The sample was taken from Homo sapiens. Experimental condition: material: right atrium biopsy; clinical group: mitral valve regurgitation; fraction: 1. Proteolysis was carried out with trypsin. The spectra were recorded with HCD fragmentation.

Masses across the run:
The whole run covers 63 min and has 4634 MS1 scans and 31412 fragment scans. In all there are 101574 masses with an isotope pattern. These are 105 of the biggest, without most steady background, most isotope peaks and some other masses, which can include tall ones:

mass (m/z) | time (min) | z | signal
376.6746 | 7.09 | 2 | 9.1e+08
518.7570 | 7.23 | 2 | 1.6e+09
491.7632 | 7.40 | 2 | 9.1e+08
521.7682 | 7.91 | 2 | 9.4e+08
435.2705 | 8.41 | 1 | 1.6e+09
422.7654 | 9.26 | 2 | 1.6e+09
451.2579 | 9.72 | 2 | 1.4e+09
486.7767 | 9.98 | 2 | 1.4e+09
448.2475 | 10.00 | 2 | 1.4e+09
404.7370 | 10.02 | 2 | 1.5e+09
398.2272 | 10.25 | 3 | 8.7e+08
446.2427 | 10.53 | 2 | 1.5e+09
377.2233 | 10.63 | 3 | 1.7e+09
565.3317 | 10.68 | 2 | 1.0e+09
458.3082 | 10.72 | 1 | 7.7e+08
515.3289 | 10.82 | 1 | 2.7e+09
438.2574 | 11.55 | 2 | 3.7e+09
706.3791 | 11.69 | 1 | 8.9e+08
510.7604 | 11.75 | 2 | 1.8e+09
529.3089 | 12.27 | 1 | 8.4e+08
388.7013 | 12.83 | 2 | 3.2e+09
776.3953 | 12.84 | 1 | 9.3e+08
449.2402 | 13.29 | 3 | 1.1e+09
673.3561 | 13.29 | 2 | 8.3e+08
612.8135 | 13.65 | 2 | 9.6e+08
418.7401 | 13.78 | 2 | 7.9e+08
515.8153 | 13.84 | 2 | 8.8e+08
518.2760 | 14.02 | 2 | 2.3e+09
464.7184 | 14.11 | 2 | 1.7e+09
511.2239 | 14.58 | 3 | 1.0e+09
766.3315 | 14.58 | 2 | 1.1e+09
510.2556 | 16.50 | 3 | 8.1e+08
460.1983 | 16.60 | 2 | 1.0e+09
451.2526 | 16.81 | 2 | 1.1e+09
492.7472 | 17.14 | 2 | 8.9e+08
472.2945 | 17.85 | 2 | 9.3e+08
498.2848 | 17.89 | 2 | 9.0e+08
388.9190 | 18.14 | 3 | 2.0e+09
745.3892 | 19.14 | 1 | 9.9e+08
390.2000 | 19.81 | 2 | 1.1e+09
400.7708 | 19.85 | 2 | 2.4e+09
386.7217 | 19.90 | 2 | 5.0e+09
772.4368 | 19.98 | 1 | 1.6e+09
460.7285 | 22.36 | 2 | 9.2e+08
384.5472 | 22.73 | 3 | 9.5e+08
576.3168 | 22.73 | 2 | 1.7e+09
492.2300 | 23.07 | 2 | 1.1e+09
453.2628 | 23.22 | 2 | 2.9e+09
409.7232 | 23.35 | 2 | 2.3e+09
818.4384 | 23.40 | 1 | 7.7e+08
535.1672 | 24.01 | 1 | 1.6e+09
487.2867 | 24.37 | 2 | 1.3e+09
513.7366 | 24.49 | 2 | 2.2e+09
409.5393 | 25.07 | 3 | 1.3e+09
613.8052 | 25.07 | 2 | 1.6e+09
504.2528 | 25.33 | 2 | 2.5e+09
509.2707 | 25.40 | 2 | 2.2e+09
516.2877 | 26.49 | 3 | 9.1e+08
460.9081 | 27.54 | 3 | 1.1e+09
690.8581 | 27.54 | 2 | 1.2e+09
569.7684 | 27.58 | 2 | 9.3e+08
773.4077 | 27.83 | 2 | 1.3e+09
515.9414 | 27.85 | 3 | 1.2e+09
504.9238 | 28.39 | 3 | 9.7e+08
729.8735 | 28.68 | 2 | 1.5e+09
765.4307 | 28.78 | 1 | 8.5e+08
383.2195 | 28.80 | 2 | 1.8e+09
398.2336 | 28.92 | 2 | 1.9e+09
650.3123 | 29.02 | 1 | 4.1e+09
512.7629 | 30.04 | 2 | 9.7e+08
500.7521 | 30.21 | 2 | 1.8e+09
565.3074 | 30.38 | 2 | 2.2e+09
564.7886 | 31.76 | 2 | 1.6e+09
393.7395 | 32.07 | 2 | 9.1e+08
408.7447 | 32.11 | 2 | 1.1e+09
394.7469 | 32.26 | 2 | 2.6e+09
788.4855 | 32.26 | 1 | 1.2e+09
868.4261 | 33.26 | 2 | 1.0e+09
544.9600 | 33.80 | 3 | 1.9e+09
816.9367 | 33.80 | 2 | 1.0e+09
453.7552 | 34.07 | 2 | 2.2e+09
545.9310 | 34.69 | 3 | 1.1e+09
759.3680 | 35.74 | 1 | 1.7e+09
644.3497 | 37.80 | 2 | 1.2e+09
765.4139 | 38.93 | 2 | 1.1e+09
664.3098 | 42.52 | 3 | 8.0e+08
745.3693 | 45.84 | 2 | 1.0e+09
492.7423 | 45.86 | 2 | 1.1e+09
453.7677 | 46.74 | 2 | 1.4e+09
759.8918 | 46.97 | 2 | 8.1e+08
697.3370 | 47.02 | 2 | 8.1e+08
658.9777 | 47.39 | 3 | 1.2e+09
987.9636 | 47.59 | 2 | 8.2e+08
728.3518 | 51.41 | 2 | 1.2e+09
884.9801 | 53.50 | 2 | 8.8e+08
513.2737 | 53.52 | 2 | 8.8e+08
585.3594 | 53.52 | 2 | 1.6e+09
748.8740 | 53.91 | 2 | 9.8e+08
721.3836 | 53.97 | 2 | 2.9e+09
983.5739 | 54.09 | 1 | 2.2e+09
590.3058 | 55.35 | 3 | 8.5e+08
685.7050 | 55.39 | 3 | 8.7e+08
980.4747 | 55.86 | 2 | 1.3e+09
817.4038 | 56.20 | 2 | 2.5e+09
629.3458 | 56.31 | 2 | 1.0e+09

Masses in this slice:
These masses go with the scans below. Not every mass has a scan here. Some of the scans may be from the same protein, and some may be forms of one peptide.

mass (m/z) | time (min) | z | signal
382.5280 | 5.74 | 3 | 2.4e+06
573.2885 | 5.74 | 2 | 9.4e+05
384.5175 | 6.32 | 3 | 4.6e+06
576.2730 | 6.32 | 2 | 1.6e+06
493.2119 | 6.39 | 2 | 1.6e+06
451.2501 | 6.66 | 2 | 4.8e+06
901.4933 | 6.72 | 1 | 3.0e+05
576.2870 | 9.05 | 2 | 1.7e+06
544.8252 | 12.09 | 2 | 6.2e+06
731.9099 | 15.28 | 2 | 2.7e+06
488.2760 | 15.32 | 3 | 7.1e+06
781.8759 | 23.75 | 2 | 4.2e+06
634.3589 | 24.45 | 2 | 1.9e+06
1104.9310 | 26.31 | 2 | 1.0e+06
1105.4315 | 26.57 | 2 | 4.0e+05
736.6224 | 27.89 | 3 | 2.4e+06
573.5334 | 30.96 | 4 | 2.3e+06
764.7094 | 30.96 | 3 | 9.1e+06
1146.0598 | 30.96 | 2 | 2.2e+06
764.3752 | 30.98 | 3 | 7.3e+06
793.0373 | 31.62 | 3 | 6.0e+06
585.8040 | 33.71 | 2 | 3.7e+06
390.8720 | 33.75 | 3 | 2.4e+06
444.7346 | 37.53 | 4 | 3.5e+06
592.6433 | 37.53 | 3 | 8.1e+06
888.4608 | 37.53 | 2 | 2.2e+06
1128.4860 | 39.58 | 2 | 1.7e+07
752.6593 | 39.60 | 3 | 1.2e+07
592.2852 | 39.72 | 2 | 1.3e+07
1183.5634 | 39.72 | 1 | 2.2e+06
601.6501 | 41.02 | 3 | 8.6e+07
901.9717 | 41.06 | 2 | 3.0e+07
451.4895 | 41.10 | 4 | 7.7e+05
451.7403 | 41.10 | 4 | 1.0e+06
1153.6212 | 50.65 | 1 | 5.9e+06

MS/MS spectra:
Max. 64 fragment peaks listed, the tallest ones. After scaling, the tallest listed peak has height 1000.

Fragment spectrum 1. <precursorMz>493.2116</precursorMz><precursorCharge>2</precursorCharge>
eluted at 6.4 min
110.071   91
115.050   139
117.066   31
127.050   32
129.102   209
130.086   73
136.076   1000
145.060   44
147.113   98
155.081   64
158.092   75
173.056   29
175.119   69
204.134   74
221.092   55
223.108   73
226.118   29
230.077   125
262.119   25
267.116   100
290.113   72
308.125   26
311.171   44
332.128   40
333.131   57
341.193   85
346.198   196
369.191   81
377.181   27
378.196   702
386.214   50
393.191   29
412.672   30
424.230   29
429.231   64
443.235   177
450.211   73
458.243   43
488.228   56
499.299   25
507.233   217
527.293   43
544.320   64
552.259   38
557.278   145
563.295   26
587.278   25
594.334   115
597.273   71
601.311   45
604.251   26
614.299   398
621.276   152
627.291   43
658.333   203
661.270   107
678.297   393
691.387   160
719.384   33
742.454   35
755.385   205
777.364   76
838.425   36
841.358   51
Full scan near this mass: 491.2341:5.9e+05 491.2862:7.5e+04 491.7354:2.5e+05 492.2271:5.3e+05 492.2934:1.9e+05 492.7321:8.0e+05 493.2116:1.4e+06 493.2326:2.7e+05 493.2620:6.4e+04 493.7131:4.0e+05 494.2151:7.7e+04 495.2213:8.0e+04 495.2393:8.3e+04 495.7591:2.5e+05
Proposed sequence: GSYGNGGAM[Oxidation]R
P(correct): 99%
Not ruled out: nothing close
Peak annotations: 175.119 y1; 393.191 y3; 450.211 y4; 507.233 y5; 621.276 y6; 678.297 y7; 841.358 y8; 145.060 b2; 308.125 b3; 158.092 y1-17; 386.214 y4-64; 443.235 y5-64; 557.278 y6-64; 604.251 y6-17; 614.299 y7-64; 661.270 y7-17; 777.364 y8-64; 412.672 y8-17(2+); 127.050 b2-18; 290.113 b3-18; 117.066 a2; 136.076 Imm-Y

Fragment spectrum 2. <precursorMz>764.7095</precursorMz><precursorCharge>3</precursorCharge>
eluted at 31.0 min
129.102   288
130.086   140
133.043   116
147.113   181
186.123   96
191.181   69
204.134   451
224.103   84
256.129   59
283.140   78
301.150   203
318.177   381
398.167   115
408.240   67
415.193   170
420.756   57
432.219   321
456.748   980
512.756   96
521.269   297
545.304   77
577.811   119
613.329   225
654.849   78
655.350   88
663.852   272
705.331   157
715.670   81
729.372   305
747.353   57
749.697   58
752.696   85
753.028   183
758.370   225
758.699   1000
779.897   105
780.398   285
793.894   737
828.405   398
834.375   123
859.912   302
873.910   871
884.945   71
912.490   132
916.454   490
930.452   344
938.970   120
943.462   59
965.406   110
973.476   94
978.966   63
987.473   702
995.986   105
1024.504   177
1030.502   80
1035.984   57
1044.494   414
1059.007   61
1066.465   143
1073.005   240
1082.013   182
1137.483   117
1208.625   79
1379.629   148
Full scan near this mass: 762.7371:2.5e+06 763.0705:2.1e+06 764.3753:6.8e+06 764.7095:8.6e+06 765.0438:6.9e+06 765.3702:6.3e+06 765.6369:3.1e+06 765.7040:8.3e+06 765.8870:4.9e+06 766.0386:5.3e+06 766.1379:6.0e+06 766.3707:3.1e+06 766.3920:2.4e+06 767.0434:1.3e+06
Proposed sequence: IIREREDEIATMEC[Carbamidomethyl]INNGK at M+1
P(correct): 99%
Not ruled out: nothing close
Peak annotations: 147.113 y1; 204.134 y2; 318.177 y3; 432.219 y4; 545.304 y5; 705.331 y6; 834.375 y7; 1066.465 y9; 1379.629 y12; 912.490 b7; 456.748 b7(2+); 521.269 b8(2+); 577.811 b9(2+); 613.329 b10(2+); 663.852 b11(2+); 729.372 b12(2+); 793.894 b13(2+); 873.910 b14(2+); 930.452 b15(2+); 987.473 b16(2+); 1044.494 b17(2+); 1073.005 b18(2+); 129.102 y1-18; 130.086 y1-17; 186.123 y2-18; 301.150 y3-17; 415.193 y4-17; 1024.504 b8-17; 512.756 b8-17(2+); 1208.625 b10-17; 654.849 b11-18(2+); 978.966 b16-17(2+); 1035.984 b17-17(2+); 758.370 parent-18(3+); 758.699 parent-17(3+); 133.043 Imm-C(cam); 655.350 b11-18(2+) 13C

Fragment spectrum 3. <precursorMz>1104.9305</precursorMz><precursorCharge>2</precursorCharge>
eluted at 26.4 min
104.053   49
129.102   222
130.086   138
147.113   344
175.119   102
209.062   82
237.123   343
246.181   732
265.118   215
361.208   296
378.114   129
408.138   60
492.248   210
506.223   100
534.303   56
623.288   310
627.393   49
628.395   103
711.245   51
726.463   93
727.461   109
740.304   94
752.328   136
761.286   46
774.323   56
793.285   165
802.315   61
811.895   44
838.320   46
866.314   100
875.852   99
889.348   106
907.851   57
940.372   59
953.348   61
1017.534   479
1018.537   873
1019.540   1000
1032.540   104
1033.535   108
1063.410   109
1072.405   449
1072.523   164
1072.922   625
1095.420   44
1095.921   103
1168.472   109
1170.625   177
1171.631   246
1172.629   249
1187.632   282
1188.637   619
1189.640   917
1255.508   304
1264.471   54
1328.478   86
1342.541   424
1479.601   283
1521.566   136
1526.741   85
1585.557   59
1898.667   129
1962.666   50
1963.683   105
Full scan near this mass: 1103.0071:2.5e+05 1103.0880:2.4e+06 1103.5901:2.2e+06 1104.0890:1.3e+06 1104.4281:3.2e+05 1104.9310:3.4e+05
Proposed sequence: TYEGM[Oxidation]MHSSC[Carbamidomethyl]QQEMMDVK at M+1
P(correct): 60%
Not ruled out: TYEGMM[Oxidation]HSSC[Carbamidomethyl]QQEMMDVK at M+1 (confidence 35%)
The site of the modification is ambiguous.
Peak annotations for the leading candidate: 147.113 y1; 246.181 y2; 361.208 y3; 492.248 y4; 623.288 y5; 752.328 y6; 1168.472 y9; 1255.508 y10; 1342.541 y11; 1479.601 y12; 740.304 y12(2+); 907.851 y15(2+); 265.118 b2; 866.314 b7; 953.348 b8; 1328.478 b11; 1585.557 b13; 793.285 b13(2+); 1962.666 b16; 129.102 y1-18; 130.086 y1-17; 875.852 y15-64(2+); 711.245 b6-18; 802.315 b7-64; 889.348 b8-64; 1264.471 b11-64; 1521.566 b13-64; 1898.667 b16-64; 237.123 a2; 838.320 a7; 1095.420 parent-18(2+); 1095.921 parent-17(2+); 378.114 internal-MMD; 104.053 Imm-M; 1963.683 b16 13C

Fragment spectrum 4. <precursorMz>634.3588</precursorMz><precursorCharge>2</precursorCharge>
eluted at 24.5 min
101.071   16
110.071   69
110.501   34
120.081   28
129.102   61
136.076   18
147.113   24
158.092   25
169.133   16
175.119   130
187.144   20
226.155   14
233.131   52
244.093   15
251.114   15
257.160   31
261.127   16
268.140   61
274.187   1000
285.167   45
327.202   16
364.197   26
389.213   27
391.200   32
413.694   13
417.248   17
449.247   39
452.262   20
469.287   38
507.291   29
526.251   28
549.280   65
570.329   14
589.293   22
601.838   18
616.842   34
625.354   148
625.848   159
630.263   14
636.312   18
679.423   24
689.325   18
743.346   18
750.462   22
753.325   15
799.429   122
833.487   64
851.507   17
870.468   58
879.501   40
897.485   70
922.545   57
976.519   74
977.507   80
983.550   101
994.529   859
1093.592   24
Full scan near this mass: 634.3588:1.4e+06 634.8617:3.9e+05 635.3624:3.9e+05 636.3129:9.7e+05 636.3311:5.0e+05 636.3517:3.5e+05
Proposed sequence: QRLAPLAEDVR
P(correct): 99%
Not ruled out: nothing close
Peak annotations: 175.119 y1; 274.187 y2; 389.213 y3; 589.293 y5; 799.429 y7; 870.468 y8; 983.550 y9; 570.329 y10(2+); 285.167 b2; 469.287 b4; 679.423 b6; 750.462 b7; 879.501 b8; 994.529 b9; 1093.592 b10; 158.092 y1-17; 257.160 y2-17; 268.140 b2-17; 452.262 b4-17; 976.519 b9-18; 977.507 b9-17; 101.071 a1; 851.507 a8; 625.354 parent-18(2+); 625.848 parent-17(2+); 526.251 internal-PLAED

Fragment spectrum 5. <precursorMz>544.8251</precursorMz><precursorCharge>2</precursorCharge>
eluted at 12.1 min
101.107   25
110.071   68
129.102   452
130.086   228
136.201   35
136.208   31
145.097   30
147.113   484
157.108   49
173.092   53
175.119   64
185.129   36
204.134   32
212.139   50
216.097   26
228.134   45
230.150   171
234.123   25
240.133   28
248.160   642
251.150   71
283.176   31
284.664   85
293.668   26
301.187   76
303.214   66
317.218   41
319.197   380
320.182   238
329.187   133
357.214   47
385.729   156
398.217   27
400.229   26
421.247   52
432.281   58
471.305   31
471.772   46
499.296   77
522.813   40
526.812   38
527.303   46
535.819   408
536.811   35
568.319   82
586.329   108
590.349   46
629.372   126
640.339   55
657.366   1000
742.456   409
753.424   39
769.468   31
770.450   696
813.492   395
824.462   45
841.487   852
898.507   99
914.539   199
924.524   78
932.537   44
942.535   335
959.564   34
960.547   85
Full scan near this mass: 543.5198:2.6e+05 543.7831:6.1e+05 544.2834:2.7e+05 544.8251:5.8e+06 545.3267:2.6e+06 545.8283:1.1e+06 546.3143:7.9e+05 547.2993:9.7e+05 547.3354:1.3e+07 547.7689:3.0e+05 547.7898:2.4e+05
Proposed sequence: RTAAVSAIATK
P(correct): 99%
Not ruled out: nothing close
Peak annotations: 147.113 y1; 248.160 y2; 319.197 y3; 432.281 y4; 590.349 y6; 932.537 y10; 400.229 b4; 499.296 b5; 586.329 b6; 293.668 b6(2+); 657.366 b7; 770.450 b8; 385.729 b8(2+); 841.487 b9; 421.247 b9(2+); 942.535 b10; 471.772 b10(2+); 129.102 y1-18; 130.086 y1-17; 230.150 y2-18; 301.187 y3-18; 568.319 b6-18; 284.664 b6-18(2+); 640.339 b7-17; 320.182 b7-18(2+); 753.424 b8-17; 824.462 b9-17; 924.524 b10-18; 471.305 a5; 629.372 a7; 742.456 a8; 813.492 a9; 914.539 a10; 535.819 parent-18(2+); 145.097 internal-TA-28; 173.092 internal-TA; 185.129 internal-AI; 357.214 internal-AIAT; 101.107 Imm-K

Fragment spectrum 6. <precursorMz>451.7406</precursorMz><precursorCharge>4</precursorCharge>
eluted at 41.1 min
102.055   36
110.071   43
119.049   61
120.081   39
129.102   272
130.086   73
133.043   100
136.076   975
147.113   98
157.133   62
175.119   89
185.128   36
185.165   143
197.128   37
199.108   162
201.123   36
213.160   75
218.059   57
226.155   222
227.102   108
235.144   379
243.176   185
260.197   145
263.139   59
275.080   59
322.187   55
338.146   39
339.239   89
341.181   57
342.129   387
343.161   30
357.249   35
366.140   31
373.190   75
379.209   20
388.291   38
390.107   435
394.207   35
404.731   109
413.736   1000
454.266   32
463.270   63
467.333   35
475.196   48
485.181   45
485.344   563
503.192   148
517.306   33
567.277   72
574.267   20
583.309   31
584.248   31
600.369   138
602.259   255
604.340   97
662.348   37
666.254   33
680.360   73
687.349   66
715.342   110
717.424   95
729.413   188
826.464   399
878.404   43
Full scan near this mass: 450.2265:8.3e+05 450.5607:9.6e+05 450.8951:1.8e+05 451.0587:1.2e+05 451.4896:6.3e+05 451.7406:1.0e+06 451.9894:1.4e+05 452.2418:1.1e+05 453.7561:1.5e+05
Proposed sequence: VLC[Carbamidomethyl]GGDIYVPEDPKLK at M+1
P(correct): 99%
Not ruled out: nothing close
Peak annotations: 147.113 y1; 260.197 y2; 388.291 y3; 485.344 y4; 243.176 y4(2+); 600.369 y5; 729.413 y6; 826.464 y7; 413.736 y7(2+); 463.270 y8(2+); 213.160 b2; 373.190 b3; 602.259 b6; 715.342 b7; 878.404 b8; 129.102 y1-18; 130.086 y1-17; 467.333 y4-18; 404.731 y7-18(2+); 454.266 y8-18(2+); 584.248 b6-18; 185.165 a2; 574.267 a6; 687.349 a7; 197.128 internal-VP; 199.108 internal-PE-28; 218.059 internal-C[Carbamidomethyl]G; 226.155 internal-PK; 227.102 internal-PE; 235.144 internal-YV-28; 263.139 internal-YV; 275.080 internal-C[Carbamidomethyl]GG; 339.239 internal-PKL; 341.181 internal-DPK; 342.129 internal-PED; 343.161 internal-GGDI; 390.107 internal-C[Carbamidomethyl]GGD; 567.277 internal-PEDPK; 680.360 internal-PEDPKL; 102.055 Imm-E; 133.043 Imm-C(cam); 136.076 Imm-Y

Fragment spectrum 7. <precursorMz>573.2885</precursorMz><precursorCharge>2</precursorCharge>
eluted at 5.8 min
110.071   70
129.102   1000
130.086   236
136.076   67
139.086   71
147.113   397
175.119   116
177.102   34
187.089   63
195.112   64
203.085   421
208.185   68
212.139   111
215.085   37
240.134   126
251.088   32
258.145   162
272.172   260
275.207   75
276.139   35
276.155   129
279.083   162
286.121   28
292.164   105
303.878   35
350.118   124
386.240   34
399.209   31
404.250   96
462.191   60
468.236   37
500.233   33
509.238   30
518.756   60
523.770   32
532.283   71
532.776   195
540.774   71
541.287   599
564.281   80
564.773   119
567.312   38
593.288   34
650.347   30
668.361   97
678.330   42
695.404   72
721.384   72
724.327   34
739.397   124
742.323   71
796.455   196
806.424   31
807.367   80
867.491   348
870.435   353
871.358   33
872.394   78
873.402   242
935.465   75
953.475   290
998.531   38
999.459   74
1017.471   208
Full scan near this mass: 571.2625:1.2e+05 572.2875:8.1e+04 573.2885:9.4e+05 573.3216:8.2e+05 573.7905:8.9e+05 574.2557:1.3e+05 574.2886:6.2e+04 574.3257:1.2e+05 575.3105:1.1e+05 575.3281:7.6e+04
Proposed sequence: KM[Oxidation]MATYKEK
P(correct): 90%
Not ruled out: nothing close
Peak annotations: 147.113 y1; 276.155 y2; 404.250 y3; 567.312 y4; 668.361 y5; 739.397 y6; 1017.471 y8; 509.238 y8(2+); 276.139 b2; 742.323 b6; 999.459 b8; 500.233 b8(2+); 129.102 y1-18; 130.086 y1-17; 258.145 y2-18; 386.240 y3-18; 650.347 y5-18; 721.384 y6-18; 953.475 y8-64; 212.139 b2-64; 678.330 b6-64; 806.424 b7-64; 935.465 b8-64; 541.287 parent-64(2+); 564.281 parent-18(2+); 564.773 parent-17(2+); 350.118 internal-M[Oxidation]MA; 136.076 Imm-Y

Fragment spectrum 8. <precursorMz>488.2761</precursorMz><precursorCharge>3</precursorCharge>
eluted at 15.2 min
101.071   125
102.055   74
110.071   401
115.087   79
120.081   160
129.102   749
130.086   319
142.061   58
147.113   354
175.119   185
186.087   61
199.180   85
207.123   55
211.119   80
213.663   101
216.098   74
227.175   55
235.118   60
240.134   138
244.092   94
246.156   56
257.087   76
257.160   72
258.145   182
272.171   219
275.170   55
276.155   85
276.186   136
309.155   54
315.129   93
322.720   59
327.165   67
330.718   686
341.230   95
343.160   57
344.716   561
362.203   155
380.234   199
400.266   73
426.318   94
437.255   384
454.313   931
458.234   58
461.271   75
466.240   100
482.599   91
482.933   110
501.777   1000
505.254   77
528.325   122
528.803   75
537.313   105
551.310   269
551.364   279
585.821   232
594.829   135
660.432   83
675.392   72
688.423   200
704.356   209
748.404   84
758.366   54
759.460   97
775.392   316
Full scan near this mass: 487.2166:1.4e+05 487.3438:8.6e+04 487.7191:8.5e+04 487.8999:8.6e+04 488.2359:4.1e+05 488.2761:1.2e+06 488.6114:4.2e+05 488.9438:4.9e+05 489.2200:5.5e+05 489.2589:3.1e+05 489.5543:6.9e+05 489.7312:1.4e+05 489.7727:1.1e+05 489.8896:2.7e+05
Proposed sequence: ARLLPHANEVSQK
P(correct): 99%
Not ruled out: nothing close
Peak annotations: 147.113 y1; 275.170 y2; 362.203 y3; 461.271 y4; 704.356 y6; 775.392 y7; 505.254 y9(2+); 341.230 b3; 454.313 b4; 551.364 b5; 276.186 b5(2+); 688.423 b6; 344.716 b6(2+); 759.460 b7; 380.234 b7(2+); 437.255 b8(2+); 501.777 b9(2+); 551.310 b10(2+); 594.829 b11(2+); 129.102 y1-18; 130.086 y1-17; 257.160 y2-18; 258.145 y2-17; 758.366 y7-17; 211.119 b2-17; 585.821 b11-18(2+); 426.318 a4; 660.432 a6; 482.599 parent-17(3+); 186.087 internal-AN; 199.180 internal-LL-28; 207.123 internal-PH-28; 216.098 internal-SQ; 227.175 internal-LL; 235.118 internal-PH; 244.092 internal-NE; 315.129 internal-ANE; 343.160 internal-NEV; 101.071 Imm-Q; 102.055 Imm-E; 110.071 Imm-H; 482.933 parent-17(3+) 13C

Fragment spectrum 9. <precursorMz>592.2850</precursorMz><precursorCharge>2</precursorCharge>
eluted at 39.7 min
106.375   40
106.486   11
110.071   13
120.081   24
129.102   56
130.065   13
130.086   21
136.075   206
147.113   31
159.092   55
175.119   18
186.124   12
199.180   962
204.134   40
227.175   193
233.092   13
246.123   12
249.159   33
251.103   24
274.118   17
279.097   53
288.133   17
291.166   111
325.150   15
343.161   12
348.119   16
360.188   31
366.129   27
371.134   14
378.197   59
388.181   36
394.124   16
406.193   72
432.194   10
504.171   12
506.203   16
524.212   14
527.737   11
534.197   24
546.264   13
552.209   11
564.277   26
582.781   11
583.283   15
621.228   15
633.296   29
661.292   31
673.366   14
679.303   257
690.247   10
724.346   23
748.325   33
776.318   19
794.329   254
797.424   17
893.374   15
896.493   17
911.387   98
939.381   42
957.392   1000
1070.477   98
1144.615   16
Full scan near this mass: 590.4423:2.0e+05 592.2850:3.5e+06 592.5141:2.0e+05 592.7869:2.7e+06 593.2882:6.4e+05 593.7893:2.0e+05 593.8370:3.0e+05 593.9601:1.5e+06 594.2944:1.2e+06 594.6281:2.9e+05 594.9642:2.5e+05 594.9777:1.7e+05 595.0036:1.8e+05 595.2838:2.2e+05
Proposed sequence: LIYDS[Formyl]WSSGK
P(correct): 90%
Not ruled out: nothing close
Peak annotations: 147.113 y1; 204.134 y2; 291.166 y3; 378.197 y4; 564.277 y5; 679.303 y6; 794.329 y7; 957.392 y8; 1070.477 y9; 227.175 b2; 129.102 y1-18; 130.086 y1-17; 186.124 y2-18; 360.188 y4-18; 546.264 y5-18; 661.292 y6-18; 776.318 y7-18; 939.381 y8-18; 199.180 a2; 583.283 parent-18(2+); 246.123 internal-WS-28; 251.103 internal-YD-28; 274.118 internal-WS; 279.097 internal-YD; 394.124 internal-YDS[Formyl]; 504.171 internal-DS[Formyl]WS; 136.075 Imm-Y; 159.092 Imm-W

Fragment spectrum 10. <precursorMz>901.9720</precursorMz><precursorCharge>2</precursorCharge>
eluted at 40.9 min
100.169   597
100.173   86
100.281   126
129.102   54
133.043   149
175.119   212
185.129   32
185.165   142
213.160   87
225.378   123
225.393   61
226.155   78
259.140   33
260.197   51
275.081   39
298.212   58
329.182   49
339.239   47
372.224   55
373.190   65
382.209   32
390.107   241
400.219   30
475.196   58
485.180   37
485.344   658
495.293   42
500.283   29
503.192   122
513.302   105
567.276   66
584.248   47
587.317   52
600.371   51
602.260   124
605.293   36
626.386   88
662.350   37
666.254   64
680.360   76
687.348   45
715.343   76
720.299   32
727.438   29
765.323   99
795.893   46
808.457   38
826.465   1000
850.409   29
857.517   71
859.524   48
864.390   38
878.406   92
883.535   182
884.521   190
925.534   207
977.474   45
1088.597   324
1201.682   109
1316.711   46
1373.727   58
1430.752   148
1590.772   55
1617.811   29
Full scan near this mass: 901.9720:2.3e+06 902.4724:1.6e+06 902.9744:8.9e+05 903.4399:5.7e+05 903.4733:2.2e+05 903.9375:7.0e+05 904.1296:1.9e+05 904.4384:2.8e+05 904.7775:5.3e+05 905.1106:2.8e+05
Proposed sequence: VLC[Carbamidomethyl]GGDIYVPEDPKLK
P(correct): 99%
Not ruled out: nothing close
Peak annotations: 260.197 y2; 485.344 y4; 600.371 y5; 826.465 y7; 925.534 y8; 1088.597 y9; 1201.682 y10; 1316.711 y11; 1373.727 y12; 1430.752 y13; 1590.772 y14; 795.893 y14(2+); 213.160 b2; 373.190 b3; 602.260 b6; 715.343 b7; 878.406 b8; 977.474 b9; 129.102 y1-18; 808.457 y7-18; 584.248 b6-18; 185.165 a2; 687.348 a7; 850.409 a8; 226.155 internal-PK; 275.081 internal-C[Carbamidomethyl]GG; 339.239 internal-PKL; 390.107 internal-C[Carbamidomethyl]GGD; 567.276 internal-PEDPK; 680.360 internal-PEDPKL; 133.043 Imm-C(cam)

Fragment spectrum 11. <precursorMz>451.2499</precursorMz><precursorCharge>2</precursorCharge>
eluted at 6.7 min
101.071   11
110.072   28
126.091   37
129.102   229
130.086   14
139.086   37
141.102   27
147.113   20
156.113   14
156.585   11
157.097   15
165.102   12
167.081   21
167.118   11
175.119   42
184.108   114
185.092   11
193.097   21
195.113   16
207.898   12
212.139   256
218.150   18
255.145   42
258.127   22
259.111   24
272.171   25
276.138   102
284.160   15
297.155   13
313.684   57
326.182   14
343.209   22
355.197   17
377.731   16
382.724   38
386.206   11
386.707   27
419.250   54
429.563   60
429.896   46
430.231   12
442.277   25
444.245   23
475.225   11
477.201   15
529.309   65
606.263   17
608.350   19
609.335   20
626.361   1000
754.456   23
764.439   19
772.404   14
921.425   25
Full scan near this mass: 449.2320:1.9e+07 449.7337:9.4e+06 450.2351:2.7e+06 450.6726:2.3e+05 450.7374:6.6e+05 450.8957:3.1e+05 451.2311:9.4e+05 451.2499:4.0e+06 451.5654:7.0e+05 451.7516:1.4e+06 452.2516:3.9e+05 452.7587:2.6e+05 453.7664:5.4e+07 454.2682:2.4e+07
Proposed sequence: M[Oxidation]KPSVAPR
P(correct): 99%
Not ruled out: nothing close
Peak annotations: 175.119 y1; 272.171 y2; 343.209 y3; 442.277 y4; 529.309 y5; 626.361 y6; 313.684 y6(2+); 754.456 y7; 377.731 y7(2+); 276.138 b2; 255.145 y2-17; 326.182 y3-17; 608.350 y6-18; 609.335 y6-17; 212.139 b2-64; 258.127 b2-18; 259.111 b2-17; 419.250 parent-64(2+); 157.097 internal-PS-28; 167.081 internal-PS-18; 185.092 internal-PS; 284.160 internal-PSV; 355.197 internal-PSVA

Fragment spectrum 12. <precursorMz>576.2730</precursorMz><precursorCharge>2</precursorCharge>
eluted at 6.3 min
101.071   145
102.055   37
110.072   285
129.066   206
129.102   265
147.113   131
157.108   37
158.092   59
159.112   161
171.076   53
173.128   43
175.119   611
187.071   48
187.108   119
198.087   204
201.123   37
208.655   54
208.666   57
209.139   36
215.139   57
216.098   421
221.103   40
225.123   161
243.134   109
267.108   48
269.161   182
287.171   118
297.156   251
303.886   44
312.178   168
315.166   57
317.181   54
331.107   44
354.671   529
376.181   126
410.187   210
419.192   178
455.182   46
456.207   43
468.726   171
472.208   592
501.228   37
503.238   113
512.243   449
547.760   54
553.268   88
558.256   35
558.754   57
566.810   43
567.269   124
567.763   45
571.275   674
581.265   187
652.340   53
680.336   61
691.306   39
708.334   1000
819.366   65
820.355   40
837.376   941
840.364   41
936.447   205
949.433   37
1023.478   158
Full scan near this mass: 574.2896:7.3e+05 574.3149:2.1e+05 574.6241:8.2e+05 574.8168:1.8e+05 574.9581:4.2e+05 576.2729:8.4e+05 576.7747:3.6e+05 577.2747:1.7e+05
Proposed sequence: GASVEHVC[Carbamidomethyl]HR
P(correct): 99%
Not ruled out: nothing close
Peak annotations: 175.119 y1; 312.178 y2; 472.208 y3; 571.275 y4; 708.334 y5; 354.671 y5(2+); 837.376 y6; 419.192 y6(2+); 936.447 y7; 468.726 y7(2+); 1023.478 y8; 512.243 y8(2+); 547.760 y9(2+); 129.066 b2; 216.098 b3; 315.166 b4; 581.265 b6; 680.336 b7; 840.364 b8; 157.108 y1-18; 158.092 y1-17; 455.182 y3-17; 553.268 y4-18; 691.306 y5-17; 819.366 y6-18; 820.355 y6-17; 410.187 y6-18(2+); 503.238 y8-18(2+); 198.087 b3-18; 297.156 b4-18; 101.071 a2; 287.171 a4; 652.340 a7; 567.269 parent-18(2+); 567.763 parent-17(2+); 159.112 internal-SV-28; 187.108 internal-SV; 267.108 internal-EH; 102.055 Imm-E; 110.072 Imm-H

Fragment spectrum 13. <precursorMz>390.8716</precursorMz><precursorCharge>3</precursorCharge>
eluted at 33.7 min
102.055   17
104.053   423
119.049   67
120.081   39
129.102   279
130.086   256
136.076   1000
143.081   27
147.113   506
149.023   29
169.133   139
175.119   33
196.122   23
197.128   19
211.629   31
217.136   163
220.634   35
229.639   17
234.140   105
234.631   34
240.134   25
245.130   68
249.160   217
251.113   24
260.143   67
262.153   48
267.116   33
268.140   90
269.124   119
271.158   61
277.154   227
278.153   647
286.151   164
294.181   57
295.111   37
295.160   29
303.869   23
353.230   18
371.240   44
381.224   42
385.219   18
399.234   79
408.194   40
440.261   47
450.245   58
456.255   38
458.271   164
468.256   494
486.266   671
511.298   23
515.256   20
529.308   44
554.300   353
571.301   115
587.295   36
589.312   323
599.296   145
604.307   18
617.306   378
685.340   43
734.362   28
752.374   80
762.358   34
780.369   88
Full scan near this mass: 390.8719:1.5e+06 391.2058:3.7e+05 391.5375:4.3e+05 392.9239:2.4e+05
Proposed sequence: ERLSMYLMK
P(correct): 99%
Not ruled out: nothing close
Peak annotations: 147.113 y1; 278.153 y2; 196.122 y3(2+); 554.300 y4; 685.340 y5; 286.151 b2; 399.234 b3; 486.266 b4; 617.306 b5; 780.369 b6; 129.102 y1-18; 130.086 y1-17; 260.143 y2-18; 268.140 b2-18; 269.124 b2-17; 381.224 b3-18; 468.256 b4-18; 234.631 b4-18(2+); 599.296 b5-18; 762.358 b6-18; 102.055 a1; 371.240 a3; 458.271 a4; 589.312 a5; 752.374 a6; 217.136 internal-LM-28; 245.130 internal-LM; 249.160 internal-YL-28; 267.116 internal-MY-28; 277.154 internal-YL; 295.111 internal-MY; 408.194 internal-MYL; 104.053 Imm-M; 136.076 Imm-Y

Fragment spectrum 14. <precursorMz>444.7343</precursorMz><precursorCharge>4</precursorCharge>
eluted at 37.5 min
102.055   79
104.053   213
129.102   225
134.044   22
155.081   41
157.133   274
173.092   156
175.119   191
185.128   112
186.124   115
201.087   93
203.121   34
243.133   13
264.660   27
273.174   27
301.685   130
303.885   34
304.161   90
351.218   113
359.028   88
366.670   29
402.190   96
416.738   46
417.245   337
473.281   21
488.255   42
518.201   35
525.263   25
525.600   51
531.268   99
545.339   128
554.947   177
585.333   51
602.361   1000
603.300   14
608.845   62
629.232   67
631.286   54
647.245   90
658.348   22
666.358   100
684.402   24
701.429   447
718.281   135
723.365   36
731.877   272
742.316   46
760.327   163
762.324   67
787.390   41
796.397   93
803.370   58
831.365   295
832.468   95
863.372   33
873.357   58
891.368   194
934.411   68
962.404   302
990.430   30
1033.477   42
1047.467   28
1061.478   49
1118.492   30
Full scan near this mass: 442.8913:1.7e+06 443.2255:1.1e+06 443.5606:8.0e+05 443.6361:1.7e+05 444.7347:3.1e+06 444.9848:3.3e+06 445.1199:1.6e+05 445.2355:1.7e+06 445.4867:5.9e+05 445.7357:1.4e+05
Proposed sequence: LAEMDRDLMVGKLER
P(correct): 99%
Not ruled out: nothing close
Peak annotations: 175.119 y1; 304.161 y2; 417.245 y3; 545.339 y4; 273.174 y4(2+); 602.361 y5; 301.685 y5(2+); 701.429 y6; 351.218 y6(2+); 832.468 y7; 416.738 y7(2+); 473.281 y8(2+); 608.845 y10(2+); 666.358 y11(2+); 731.877 y12(2+); 488.255 y12(3+); 796.397 y13(2+); 531.268 y13(3+); 554.947 y14(3+); 185.128 b2; 831.365 b7; 264.660 y4-17(2+); 585.333 y5-17; 684.402 y6-17; 723.365 y12-17(2+); 787.390 y13-18(2+); 157.133 a2; 803.370 a7; 173.092 internal-AE-28; 186.124 internal-GK; 201.087 internal-AE; 243.133 internal-LE; 518.201 internal-MDRD; 102.055 Imm-E; 104.053 Imm-M

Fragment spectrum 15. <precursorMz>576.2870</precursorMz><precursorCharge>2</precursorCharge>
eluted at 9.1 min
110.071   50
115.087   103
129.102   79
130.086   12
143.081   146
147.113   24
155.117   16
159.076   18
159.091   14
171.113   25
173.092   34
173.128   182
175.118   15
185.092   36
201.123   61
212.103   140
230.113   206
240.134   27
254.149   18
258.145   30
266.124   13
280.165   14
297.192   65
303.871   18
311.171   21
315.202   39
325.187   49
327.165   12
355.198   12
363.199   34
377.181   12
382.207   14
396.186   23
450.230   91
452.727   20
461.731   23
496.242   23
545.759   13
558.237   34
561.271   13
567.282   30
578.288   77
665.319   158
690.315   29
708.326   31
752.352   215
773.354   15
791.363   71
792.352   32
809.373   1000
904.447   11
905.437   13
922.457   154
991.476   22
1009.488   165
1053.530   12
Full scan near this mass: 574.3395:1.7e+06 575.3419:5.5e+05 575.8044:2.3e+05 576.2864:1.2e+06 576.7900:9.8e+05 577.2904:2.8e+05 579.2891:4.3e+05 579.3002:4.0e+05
Proposed sequence: AASLGSSQSSRT
P(correct): 99%
Not ruled out: nothing close
Peak annotations: 363.199 y3; 450.230 y4; 578.288 y5; 665.319 y6; 752.352 y7; 809.373 y8; 922.457 y9; 461.731 y9(2+); 1009.488 y10; 143.081 b2; 230.113 b3; 791.363 y8-18; 792.352 y8-17; 396.186 y8-18(2+); 904.447 y9-18; 905.437 y9-17; 452.727 y9-18(2+); 991.476 y10-18; 496.242 y10-18(2+); 212.103 b3-18; 325.187 b4-18; 382.207 b5-18; 115.087 a2; 567.282 parent-18(2+); 159.076 internal-AS; 171.113 internal-LG; 173.128 internal-SL-28; 201.123 internal-SL; 240.134 internal-SLG-18; 258.145 internal-SLG

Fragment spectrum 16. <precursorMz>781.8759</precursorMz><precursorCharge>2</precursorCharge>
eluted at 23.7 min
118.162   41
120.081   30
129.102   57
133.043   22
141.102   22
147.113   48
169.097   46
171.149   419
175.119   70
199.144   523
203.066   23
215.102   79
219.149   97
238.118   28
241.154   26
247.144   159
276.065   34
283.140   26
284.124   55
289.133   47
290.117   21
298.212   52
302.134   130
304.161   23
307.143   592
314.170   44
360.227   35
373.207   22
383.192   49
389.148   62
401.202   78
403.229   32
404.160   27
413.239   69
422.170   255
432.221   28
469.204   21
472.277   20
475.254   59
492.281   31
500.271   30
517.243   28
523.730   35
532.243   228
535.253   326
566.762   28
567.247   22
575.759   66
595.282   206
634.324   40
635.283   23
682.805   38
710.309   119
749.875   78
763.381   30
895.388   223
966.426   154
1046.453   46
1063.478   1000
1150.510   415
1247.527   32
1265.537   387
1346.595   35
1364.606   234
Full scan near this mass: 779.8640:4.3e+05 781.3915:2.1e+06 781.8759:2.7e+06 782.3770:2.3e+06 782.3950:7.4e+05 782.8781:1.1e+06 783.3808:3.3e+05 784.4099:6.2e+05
Proposed sequence: VVVN[Deamidated]SPANADYQER
P(correct): 99%
Not ruled out: nothing close
Peak annotations: 175.119 y1; 304.161 y2; 432.221 y3; 595.282 y4; 710.309 y5; 895.388 y7; 966.426 y8; 1063.478 y9; 532.243 y9(2+); 1150.510 y10; 575.759 y10(2+); 1265.537 y11; 1364.606 y12; 682.805 y12(2+); 199.144 b2; 298.212 b3; 413.239 b4; 500.271 b5; 1046.453 y9-17; 523.730 y9-17(2+); 567.247 y10-17(2+); 1247.527 y11-18; 1346.595 y12-18; 171.149 a2; 472.277 a5; 141.102 internal-PA-28; 169.097 internal-PA; 203.066 internal-N[Deamidated]S; 215.102 internal-VN[Deamidated]; 283.140 internal-PAN; 284.124 internal-VN[Deamidated]S-18; 302.134 internal-VN[Deamidated]S; 314.170 internal-VVN[Deamidated]; 401.202 internal-VVN[Deamidated]S; 469.204 internal-PANAD

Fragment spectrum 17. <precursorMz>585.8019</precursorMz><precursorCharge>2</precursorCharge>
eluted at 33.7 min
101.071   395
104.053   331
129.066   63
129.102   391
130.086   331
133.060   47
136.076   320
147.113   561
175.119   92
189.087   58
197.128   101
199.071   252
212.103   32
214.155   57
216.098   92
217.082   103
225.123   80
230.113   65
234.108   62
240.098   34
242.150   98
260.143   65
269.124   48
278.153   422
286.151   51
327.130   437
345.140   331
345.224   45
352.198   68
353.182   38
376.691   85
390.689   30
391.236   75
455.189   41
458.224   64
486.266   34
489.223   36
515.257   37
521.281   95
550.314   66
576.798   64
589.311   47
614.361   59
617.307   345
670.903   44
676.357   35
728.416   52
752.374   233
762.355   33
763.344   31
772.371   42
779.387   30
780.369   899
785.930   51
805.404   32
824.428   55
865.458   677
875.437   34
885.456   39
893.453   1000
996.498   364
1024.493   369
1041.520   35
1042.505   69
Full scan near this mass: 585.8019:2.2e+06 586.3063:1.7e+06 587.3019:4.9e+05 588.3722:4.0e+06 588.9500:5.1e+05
The same neutral mass as scan 13, in a different charge state and at about the same time. Shared peaks include scan 13's b2, b4, b5, b6, y1 and y2.
Proposed sequence: ERLSMYLMK
P(correct): 99%
Not ruled out: nothing close
Peak annotations: 147.113 y1; 278.153 y2; 391.236 y3; 772.371 y6; 885.456 y7; 521.281 y8(2+); 286.151 b2; 486.266 b4; 617.307 b5; 780.369 b6; 390.689 b6(2+); 893.453 b7; 1024.493 b8; 129.102 y1-18; 130.086 y1-17; 260.143 y2-18; 269.124 b2-17; 762.355 b6-18; 763.344 b6-17; 875.437 b7-18; 589.311 a5; 752.374 a6; 865.458 a7; 996.498 a8; 576.798 parent-18(2+); 104.053 Imm-M; 136.076 Imm-Y

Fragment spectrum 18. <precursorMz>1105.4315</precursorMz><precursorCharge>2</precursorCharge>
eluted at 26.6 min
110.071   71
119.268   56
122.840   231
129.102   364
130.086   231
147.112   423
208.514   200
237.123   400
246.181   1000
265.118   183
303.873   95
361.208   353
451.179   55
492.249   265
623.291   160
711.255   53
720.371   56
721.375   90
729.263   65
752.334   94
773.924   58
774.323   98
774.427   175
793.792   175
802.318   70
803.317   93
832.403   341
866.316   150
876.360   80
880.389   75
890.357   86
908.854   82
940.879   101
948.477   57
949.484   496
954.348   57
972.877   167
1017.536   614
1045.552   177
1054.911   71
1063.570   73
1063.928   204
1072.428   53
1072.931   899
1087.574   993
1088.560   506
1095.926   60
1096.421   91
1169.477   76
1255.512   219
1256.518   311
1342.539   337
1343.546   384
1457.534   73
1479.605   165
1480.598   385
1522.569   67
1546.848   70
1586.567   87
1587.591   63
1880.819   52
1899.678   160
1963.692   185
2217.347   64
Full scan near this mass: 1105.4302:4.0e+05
Proposed sequence: TYEGMM[Oxidation]HSSC[Carbamidomethyl]QQEMMDVK at M+2
P(correct): 55%
Not ruled out: TYEGM[Oxidation]MHSSC[Carbamidomethyl]QQEMMDVK at M+2 (confidence 35%); TYEGM[Oxidation]MHSSC[Carbamidomethyl]Q[Deamidated]QEMMDVK at M+1 (confidence 5%)
Peak annotations for the leading candidate: 147.112 y1; 246.181 y2; 361.208 y3; 492.249 y4; 623.291 y5; 752.334 y6; 880.389 y7; 1255.512 y10; 1342.539 y11; 1479.605 y12; 265.118 b2; 451.179 b4; 729.263 b6; 866.316 b7; 129.102 y1-18; 130.086 y1-17; 802.318 b7-64; 237.123 a2; 1072.428 parent-64(2+); 1095.926 parent-17(2+); 110.071 Imm-H; 803.317 b7-64 13C; 1072.931 parent-64(2+) 13C; 1096.421 parent-17(2+) 13C; 1256.518 y10 13C; 1343.546 y11 13C; 1480.598 y12 13C

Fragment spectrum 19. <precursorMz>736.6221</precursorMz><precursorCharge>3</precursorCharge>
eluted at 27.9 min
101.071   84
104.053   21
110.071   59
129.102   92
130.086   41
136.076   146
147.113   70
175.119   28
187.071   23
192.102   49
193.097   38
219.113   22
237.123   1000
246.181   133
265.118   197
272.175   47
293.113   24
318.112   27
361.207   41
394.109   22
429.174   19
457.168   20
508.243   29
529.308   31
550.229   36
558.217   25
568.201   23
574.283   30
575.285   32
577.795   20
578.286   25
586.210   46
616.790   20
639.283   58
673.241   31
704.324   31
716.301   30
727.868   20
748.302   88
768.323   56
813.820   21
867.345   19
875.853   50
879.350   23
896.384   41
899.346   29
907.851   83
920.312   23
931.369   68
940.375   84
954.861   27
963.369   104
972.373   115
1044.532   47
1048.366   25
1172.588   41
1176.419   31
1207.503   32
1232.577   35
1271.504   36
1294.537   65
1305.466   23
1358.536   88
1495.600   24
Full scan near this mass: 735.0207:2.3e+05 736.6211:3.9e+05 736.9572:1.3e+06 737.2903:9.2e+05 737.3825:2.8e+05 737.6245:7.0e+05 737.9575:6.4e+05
Proposed sequence: TYEGMMHSSC[Carbamidomethyl]QQEMM[Oxidation]DVK
P(correct): 95%
Not ruled out: TYEGMMHSSC[Carbamidomethyl]QQEM[Oxidation]MDVK (confidence 5%)
The site of the modification is ambiguous.
Peak annotations for the leading candidate: 147.113 y1; 246.181 y2; 361.207 y3; 508.243 y4; 639.283 y5; 768.323 y6; 896.384 y7; 1271.504 y10; 1358.536 y11; 1495.600 y12; 748.302 y12(2+); 813.820 y13(2+); 879.350 y14(2+); 907.851 y15(2+); 972.373 y16(2+); 265.118 b2; 129.102 y1-18; 130.086 y1-17; 575.285 y5-64; 704.324 y6-64; 1207.503 y10-64; 1294.537 y11-64; 716.301 y12-64(2+); 875.853 y15-64(2+); 899.346 y15-17(2+); 940.375 y16-64(2+); 963.369 y16-18(2+); 237.123 a2; 187.071 internal-EG; 293.113 internal-YE; 318.112 internal-EGM; 394.109 internal-MM[Oxidation]D; 457.168 internal-GMMH; 101.071 Imm-Q; 104.053 Imm-M; 110.071 Imm-H; 136.076 Imm-Y

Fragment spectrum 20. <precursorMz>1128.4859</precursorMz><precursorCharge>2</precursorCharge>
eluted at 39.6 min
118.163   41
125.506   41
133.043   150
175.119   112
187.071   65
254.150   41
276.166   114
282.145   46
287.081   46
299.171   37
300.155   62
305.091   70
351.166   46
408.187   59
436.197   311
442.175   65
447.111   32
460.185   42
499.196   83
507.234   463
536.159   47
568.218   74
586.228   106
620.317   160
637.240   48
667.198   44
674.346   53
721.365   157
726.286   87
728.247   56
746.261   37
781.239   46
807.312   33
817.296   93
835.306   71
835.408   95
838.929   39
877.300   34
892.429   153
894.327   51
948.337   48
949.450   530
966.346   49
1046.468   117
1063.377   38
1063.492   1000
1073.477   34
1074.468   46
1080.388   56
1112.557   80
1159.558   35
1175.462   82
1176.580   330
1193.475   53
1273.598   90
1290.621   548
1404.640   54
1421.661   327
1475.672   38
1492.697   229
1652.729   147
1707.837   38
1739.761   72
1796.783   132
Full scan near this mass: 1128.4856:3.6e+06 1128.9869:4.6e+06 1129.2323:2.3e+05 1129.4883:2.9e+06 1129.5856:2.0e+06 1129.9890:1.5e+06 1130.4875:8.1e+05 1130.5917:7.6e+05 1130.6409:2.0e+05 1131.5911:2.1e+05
Proposed sequence: EGIC[Carbamidomethyl]GSC[Carbamidomethyl]AMNINGGNTLAC[Carbamidomethyl]TR
P(correct): 99%
Not ruled out: nothing close
Peak annotations: 175.119 y1; 276.166 y2; 436.197 y3; 507.234 y4; 620.317 y5; 721.365 y6; 835.408 y7; 892.429 y8; 949.450 y9; 1063.492 y10; 1176.580 y11; 1290.621 y12; 1421.661 y13; 1492.697 y14; 1652.729 y15; 1739.761 y16; 1796.783 y17; 187.071 b2; 300.155 b3; 460.185 b4; 835.306 b8; 966.346 b9; 1080.388 b10; 1193.475 b11; 1046.468 y10-17; 1159.558 y11-17; 1273.598 y12-17; 1404.640 y13-17; 1475.672 y14-17; 282.145 b3-18; 442.175 b4-18; 499.196 b5-18; 586.228 b6-18; 746.261 b7-18; 817.296 b8-18; 948.337 b9-18; 1175.462 b11-18; 807.312 a8; 287.081 internal-C[Carbamidomethyl]GS-18; 305.091 internal-C[Carbamidomethyl]GS; 133.043 Imm-C(cam)

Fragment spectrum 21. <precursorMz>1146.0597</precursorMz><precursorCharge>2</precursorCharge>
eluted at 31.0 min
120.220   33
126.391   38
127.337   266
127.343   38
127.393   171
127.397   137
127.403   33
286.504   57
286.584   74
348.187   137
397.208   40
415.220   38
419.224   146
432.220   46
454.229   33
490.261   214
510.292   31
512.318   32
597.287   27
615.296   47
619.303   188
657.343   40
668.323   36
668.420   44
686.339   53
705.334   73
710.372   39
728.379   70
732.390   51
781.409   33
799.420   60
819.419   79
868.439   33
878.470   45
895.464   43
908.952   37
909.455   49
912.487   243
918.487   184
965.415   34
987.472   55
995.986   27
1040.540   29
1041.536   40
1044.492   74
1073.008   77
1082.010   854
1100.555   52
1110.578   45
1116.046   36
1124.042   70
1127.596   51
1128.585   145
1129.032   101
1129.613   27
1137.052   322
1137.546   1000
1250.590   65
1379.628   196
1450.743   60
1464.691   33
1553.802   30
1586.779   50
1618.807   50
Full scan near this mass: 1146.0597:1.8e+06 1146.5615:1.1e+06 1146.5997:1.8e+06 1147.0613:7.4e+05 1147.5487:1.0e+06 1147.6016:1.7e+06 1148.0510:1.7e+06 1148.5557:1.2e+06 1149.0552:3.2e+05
Proposed sequence: IIREREDEIATMEC[Carbamidomethyl]INNGK
P(correct): 99%
Not ruled out: nothing close
Peak annotations: 432.220 y4; 705.334 y6; 965.415 y8; 1250.590 y11; 1379.628 y12; 512.318 b4; 668.420 b5; 912.487 b7; 1041.536 b8; 1586.779 b13; 987.472 b16(2+); 1044.492 b17(2+); 1073.008 b18(2+); 895.464 b7-17; 1137.052 parent-18(2+); 1137.546 parent-17(2+); 415.220 internal-EIAT

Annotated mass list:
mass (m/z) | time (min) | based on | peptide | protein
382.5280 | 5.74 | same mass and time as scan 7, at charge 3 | KM[Oxidation]MATYKEK | SDHB
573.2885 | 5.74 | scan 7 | KM[Oxidation]MATYKEK | SDHB
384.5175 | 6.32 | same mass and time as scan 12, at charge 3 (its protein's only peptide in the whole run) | GASVEHVC[Carbamidomethyl]HR | DRG2 (rests on one peptide)
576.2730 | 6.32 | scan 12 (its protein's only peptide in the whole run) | GASVEHVC[Carbamidomethyl]HR | DRG2 (rests on one peptide)
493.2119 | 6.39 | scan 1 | GSYGNGGAM[Oxidation]R | ADPRS
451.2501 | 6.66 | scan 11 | M[Oxidation]KPSVAPR | NDUFAF4
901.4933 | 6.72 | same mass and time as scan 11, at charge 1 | M[Oxidation]KPSVAPR | NDUFAF4
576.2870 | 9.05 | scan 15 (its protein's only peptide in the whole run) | AASLGSSQSSRT | CAST (rests on one peptide)
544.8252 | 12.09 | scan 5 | RTAAVSAIATK | CRYM
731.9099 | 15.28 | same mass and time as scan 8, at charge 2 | ARLLPHANEVSQK | APOA4
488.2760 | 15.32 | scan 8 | ARLLPHANEVSQK | APOA4
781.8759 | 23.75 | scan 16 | VVVN[Deamidated]SPANADYQER | LDB3
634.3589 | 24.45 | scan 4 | QRLAPLAEDVR | APOA4
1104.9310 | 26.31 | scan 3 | TYEGM[Oxidation]MHSSC[Carbamidomethyl]QQEMMDVK at M+1 (site uncertain) | LYPLA1
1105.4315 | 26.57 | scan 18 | TYEGMM[Oxidation]HSSC[Carbamidomethyl]QQEMMDVK at M+2 (modification uncertain) | LYPLA1
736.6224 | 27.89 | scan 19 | TYEGMMHSSC[Carbamidomethyl]QQEMM[Oxidation]DVK (site uncertain) | LYPLA1
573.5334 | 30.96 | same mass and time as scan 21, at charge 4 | IIREREDEIATMEC[Carbamidomethyl]INNGK | ALDH9A1
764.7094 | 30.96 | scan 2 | IIREREDEIATMEC[Carbamidomethyl]INNGK at M+1 | ALDH9A1
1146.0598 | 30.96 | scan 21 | IIREREDEIATMEC[Carbamidomethyl]INNGK | ALDH9A1
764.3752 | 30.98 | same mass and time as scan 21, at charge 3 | IIREREDEIATMEC[Carbamidomethyl]INNGK | ALDH9A1
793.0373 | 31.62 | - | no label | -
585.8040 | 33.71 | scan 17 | ERLSMYLMK | SQOR
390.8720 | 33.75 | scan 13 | ERLSMYLMK | SQOR
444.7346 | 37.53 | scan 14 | LAEMDRDLMVGKLER | LZIC
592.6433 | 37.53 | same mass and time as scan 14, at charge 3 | LAEMDRDLMVGKLER | LZIC
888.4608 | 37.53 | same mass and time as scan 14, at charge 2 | LAEMDRDLMVGKLER | LZIC
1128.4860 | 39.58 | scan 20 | EGIC[Carbamidomethyl]GSC[Carbamidomethyl]AMNINGGNTLAC[Carbamidomethyl]TR | SDHB
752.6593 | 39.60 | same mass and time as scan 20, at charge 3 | EGIC[Carbamidomethyl]GSC[Carbamidomethyl]AMNINGGNTLAC[Carbamidomethyl]TR | SDHB
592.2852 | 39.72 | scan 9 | LIYDS[Formyl]WSSGK | CRYM
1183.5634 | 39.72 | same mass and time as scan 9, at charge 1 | LIYDS[Formyl]WSSGK | CRYM
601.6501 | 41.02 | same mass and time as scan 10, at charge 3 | VLC[Carbamidomethyl]GGDIYVPEDPKLK | ALDH9A1
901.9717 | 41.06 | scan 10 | VLC[Carbamidomethyl]GGDIYVPEDPKLK | ALDH9A1
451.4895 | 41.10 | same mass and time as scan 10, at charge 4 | VLC[Carbamidomethyl]GGDIYVPEDPKLK | ALDH9A1
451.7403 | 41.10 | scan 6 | VLC[Carbamidomethyl]GGDIYVPEDPKLK at M+1 | ALDH9A1
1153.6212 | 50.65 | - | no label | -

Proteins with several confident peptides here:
- Scans 2, 6, 10 and 21: 2 peptides of 4-trimethylaminobutyraldehyde dehydrogenase (ALDH9A1, P49189). These scans cover residues 83-101 and 353-368 of its 494 residues.
- Scans 4 and 8: 2 peptides of Apolipoprotein A-IV (APOA4, P06727). These scans cover residues 111-123 and 265-275 of its 396 residues.
- Scans 5 and 9: 2 peptides of Ketimine reductase mu-crystallin (CRYM, Q14894). These scans cover residues 119-129 and 305-314 of its 314 residues.
- Scans 7 and 20: 2 peptides of Succinate dehydrogenase [ubiquinone] iron-sulfur subunit, mitochondrial (SDHB, P21912). These scans cover residues 95-115 and 268-276 of its 280 residues.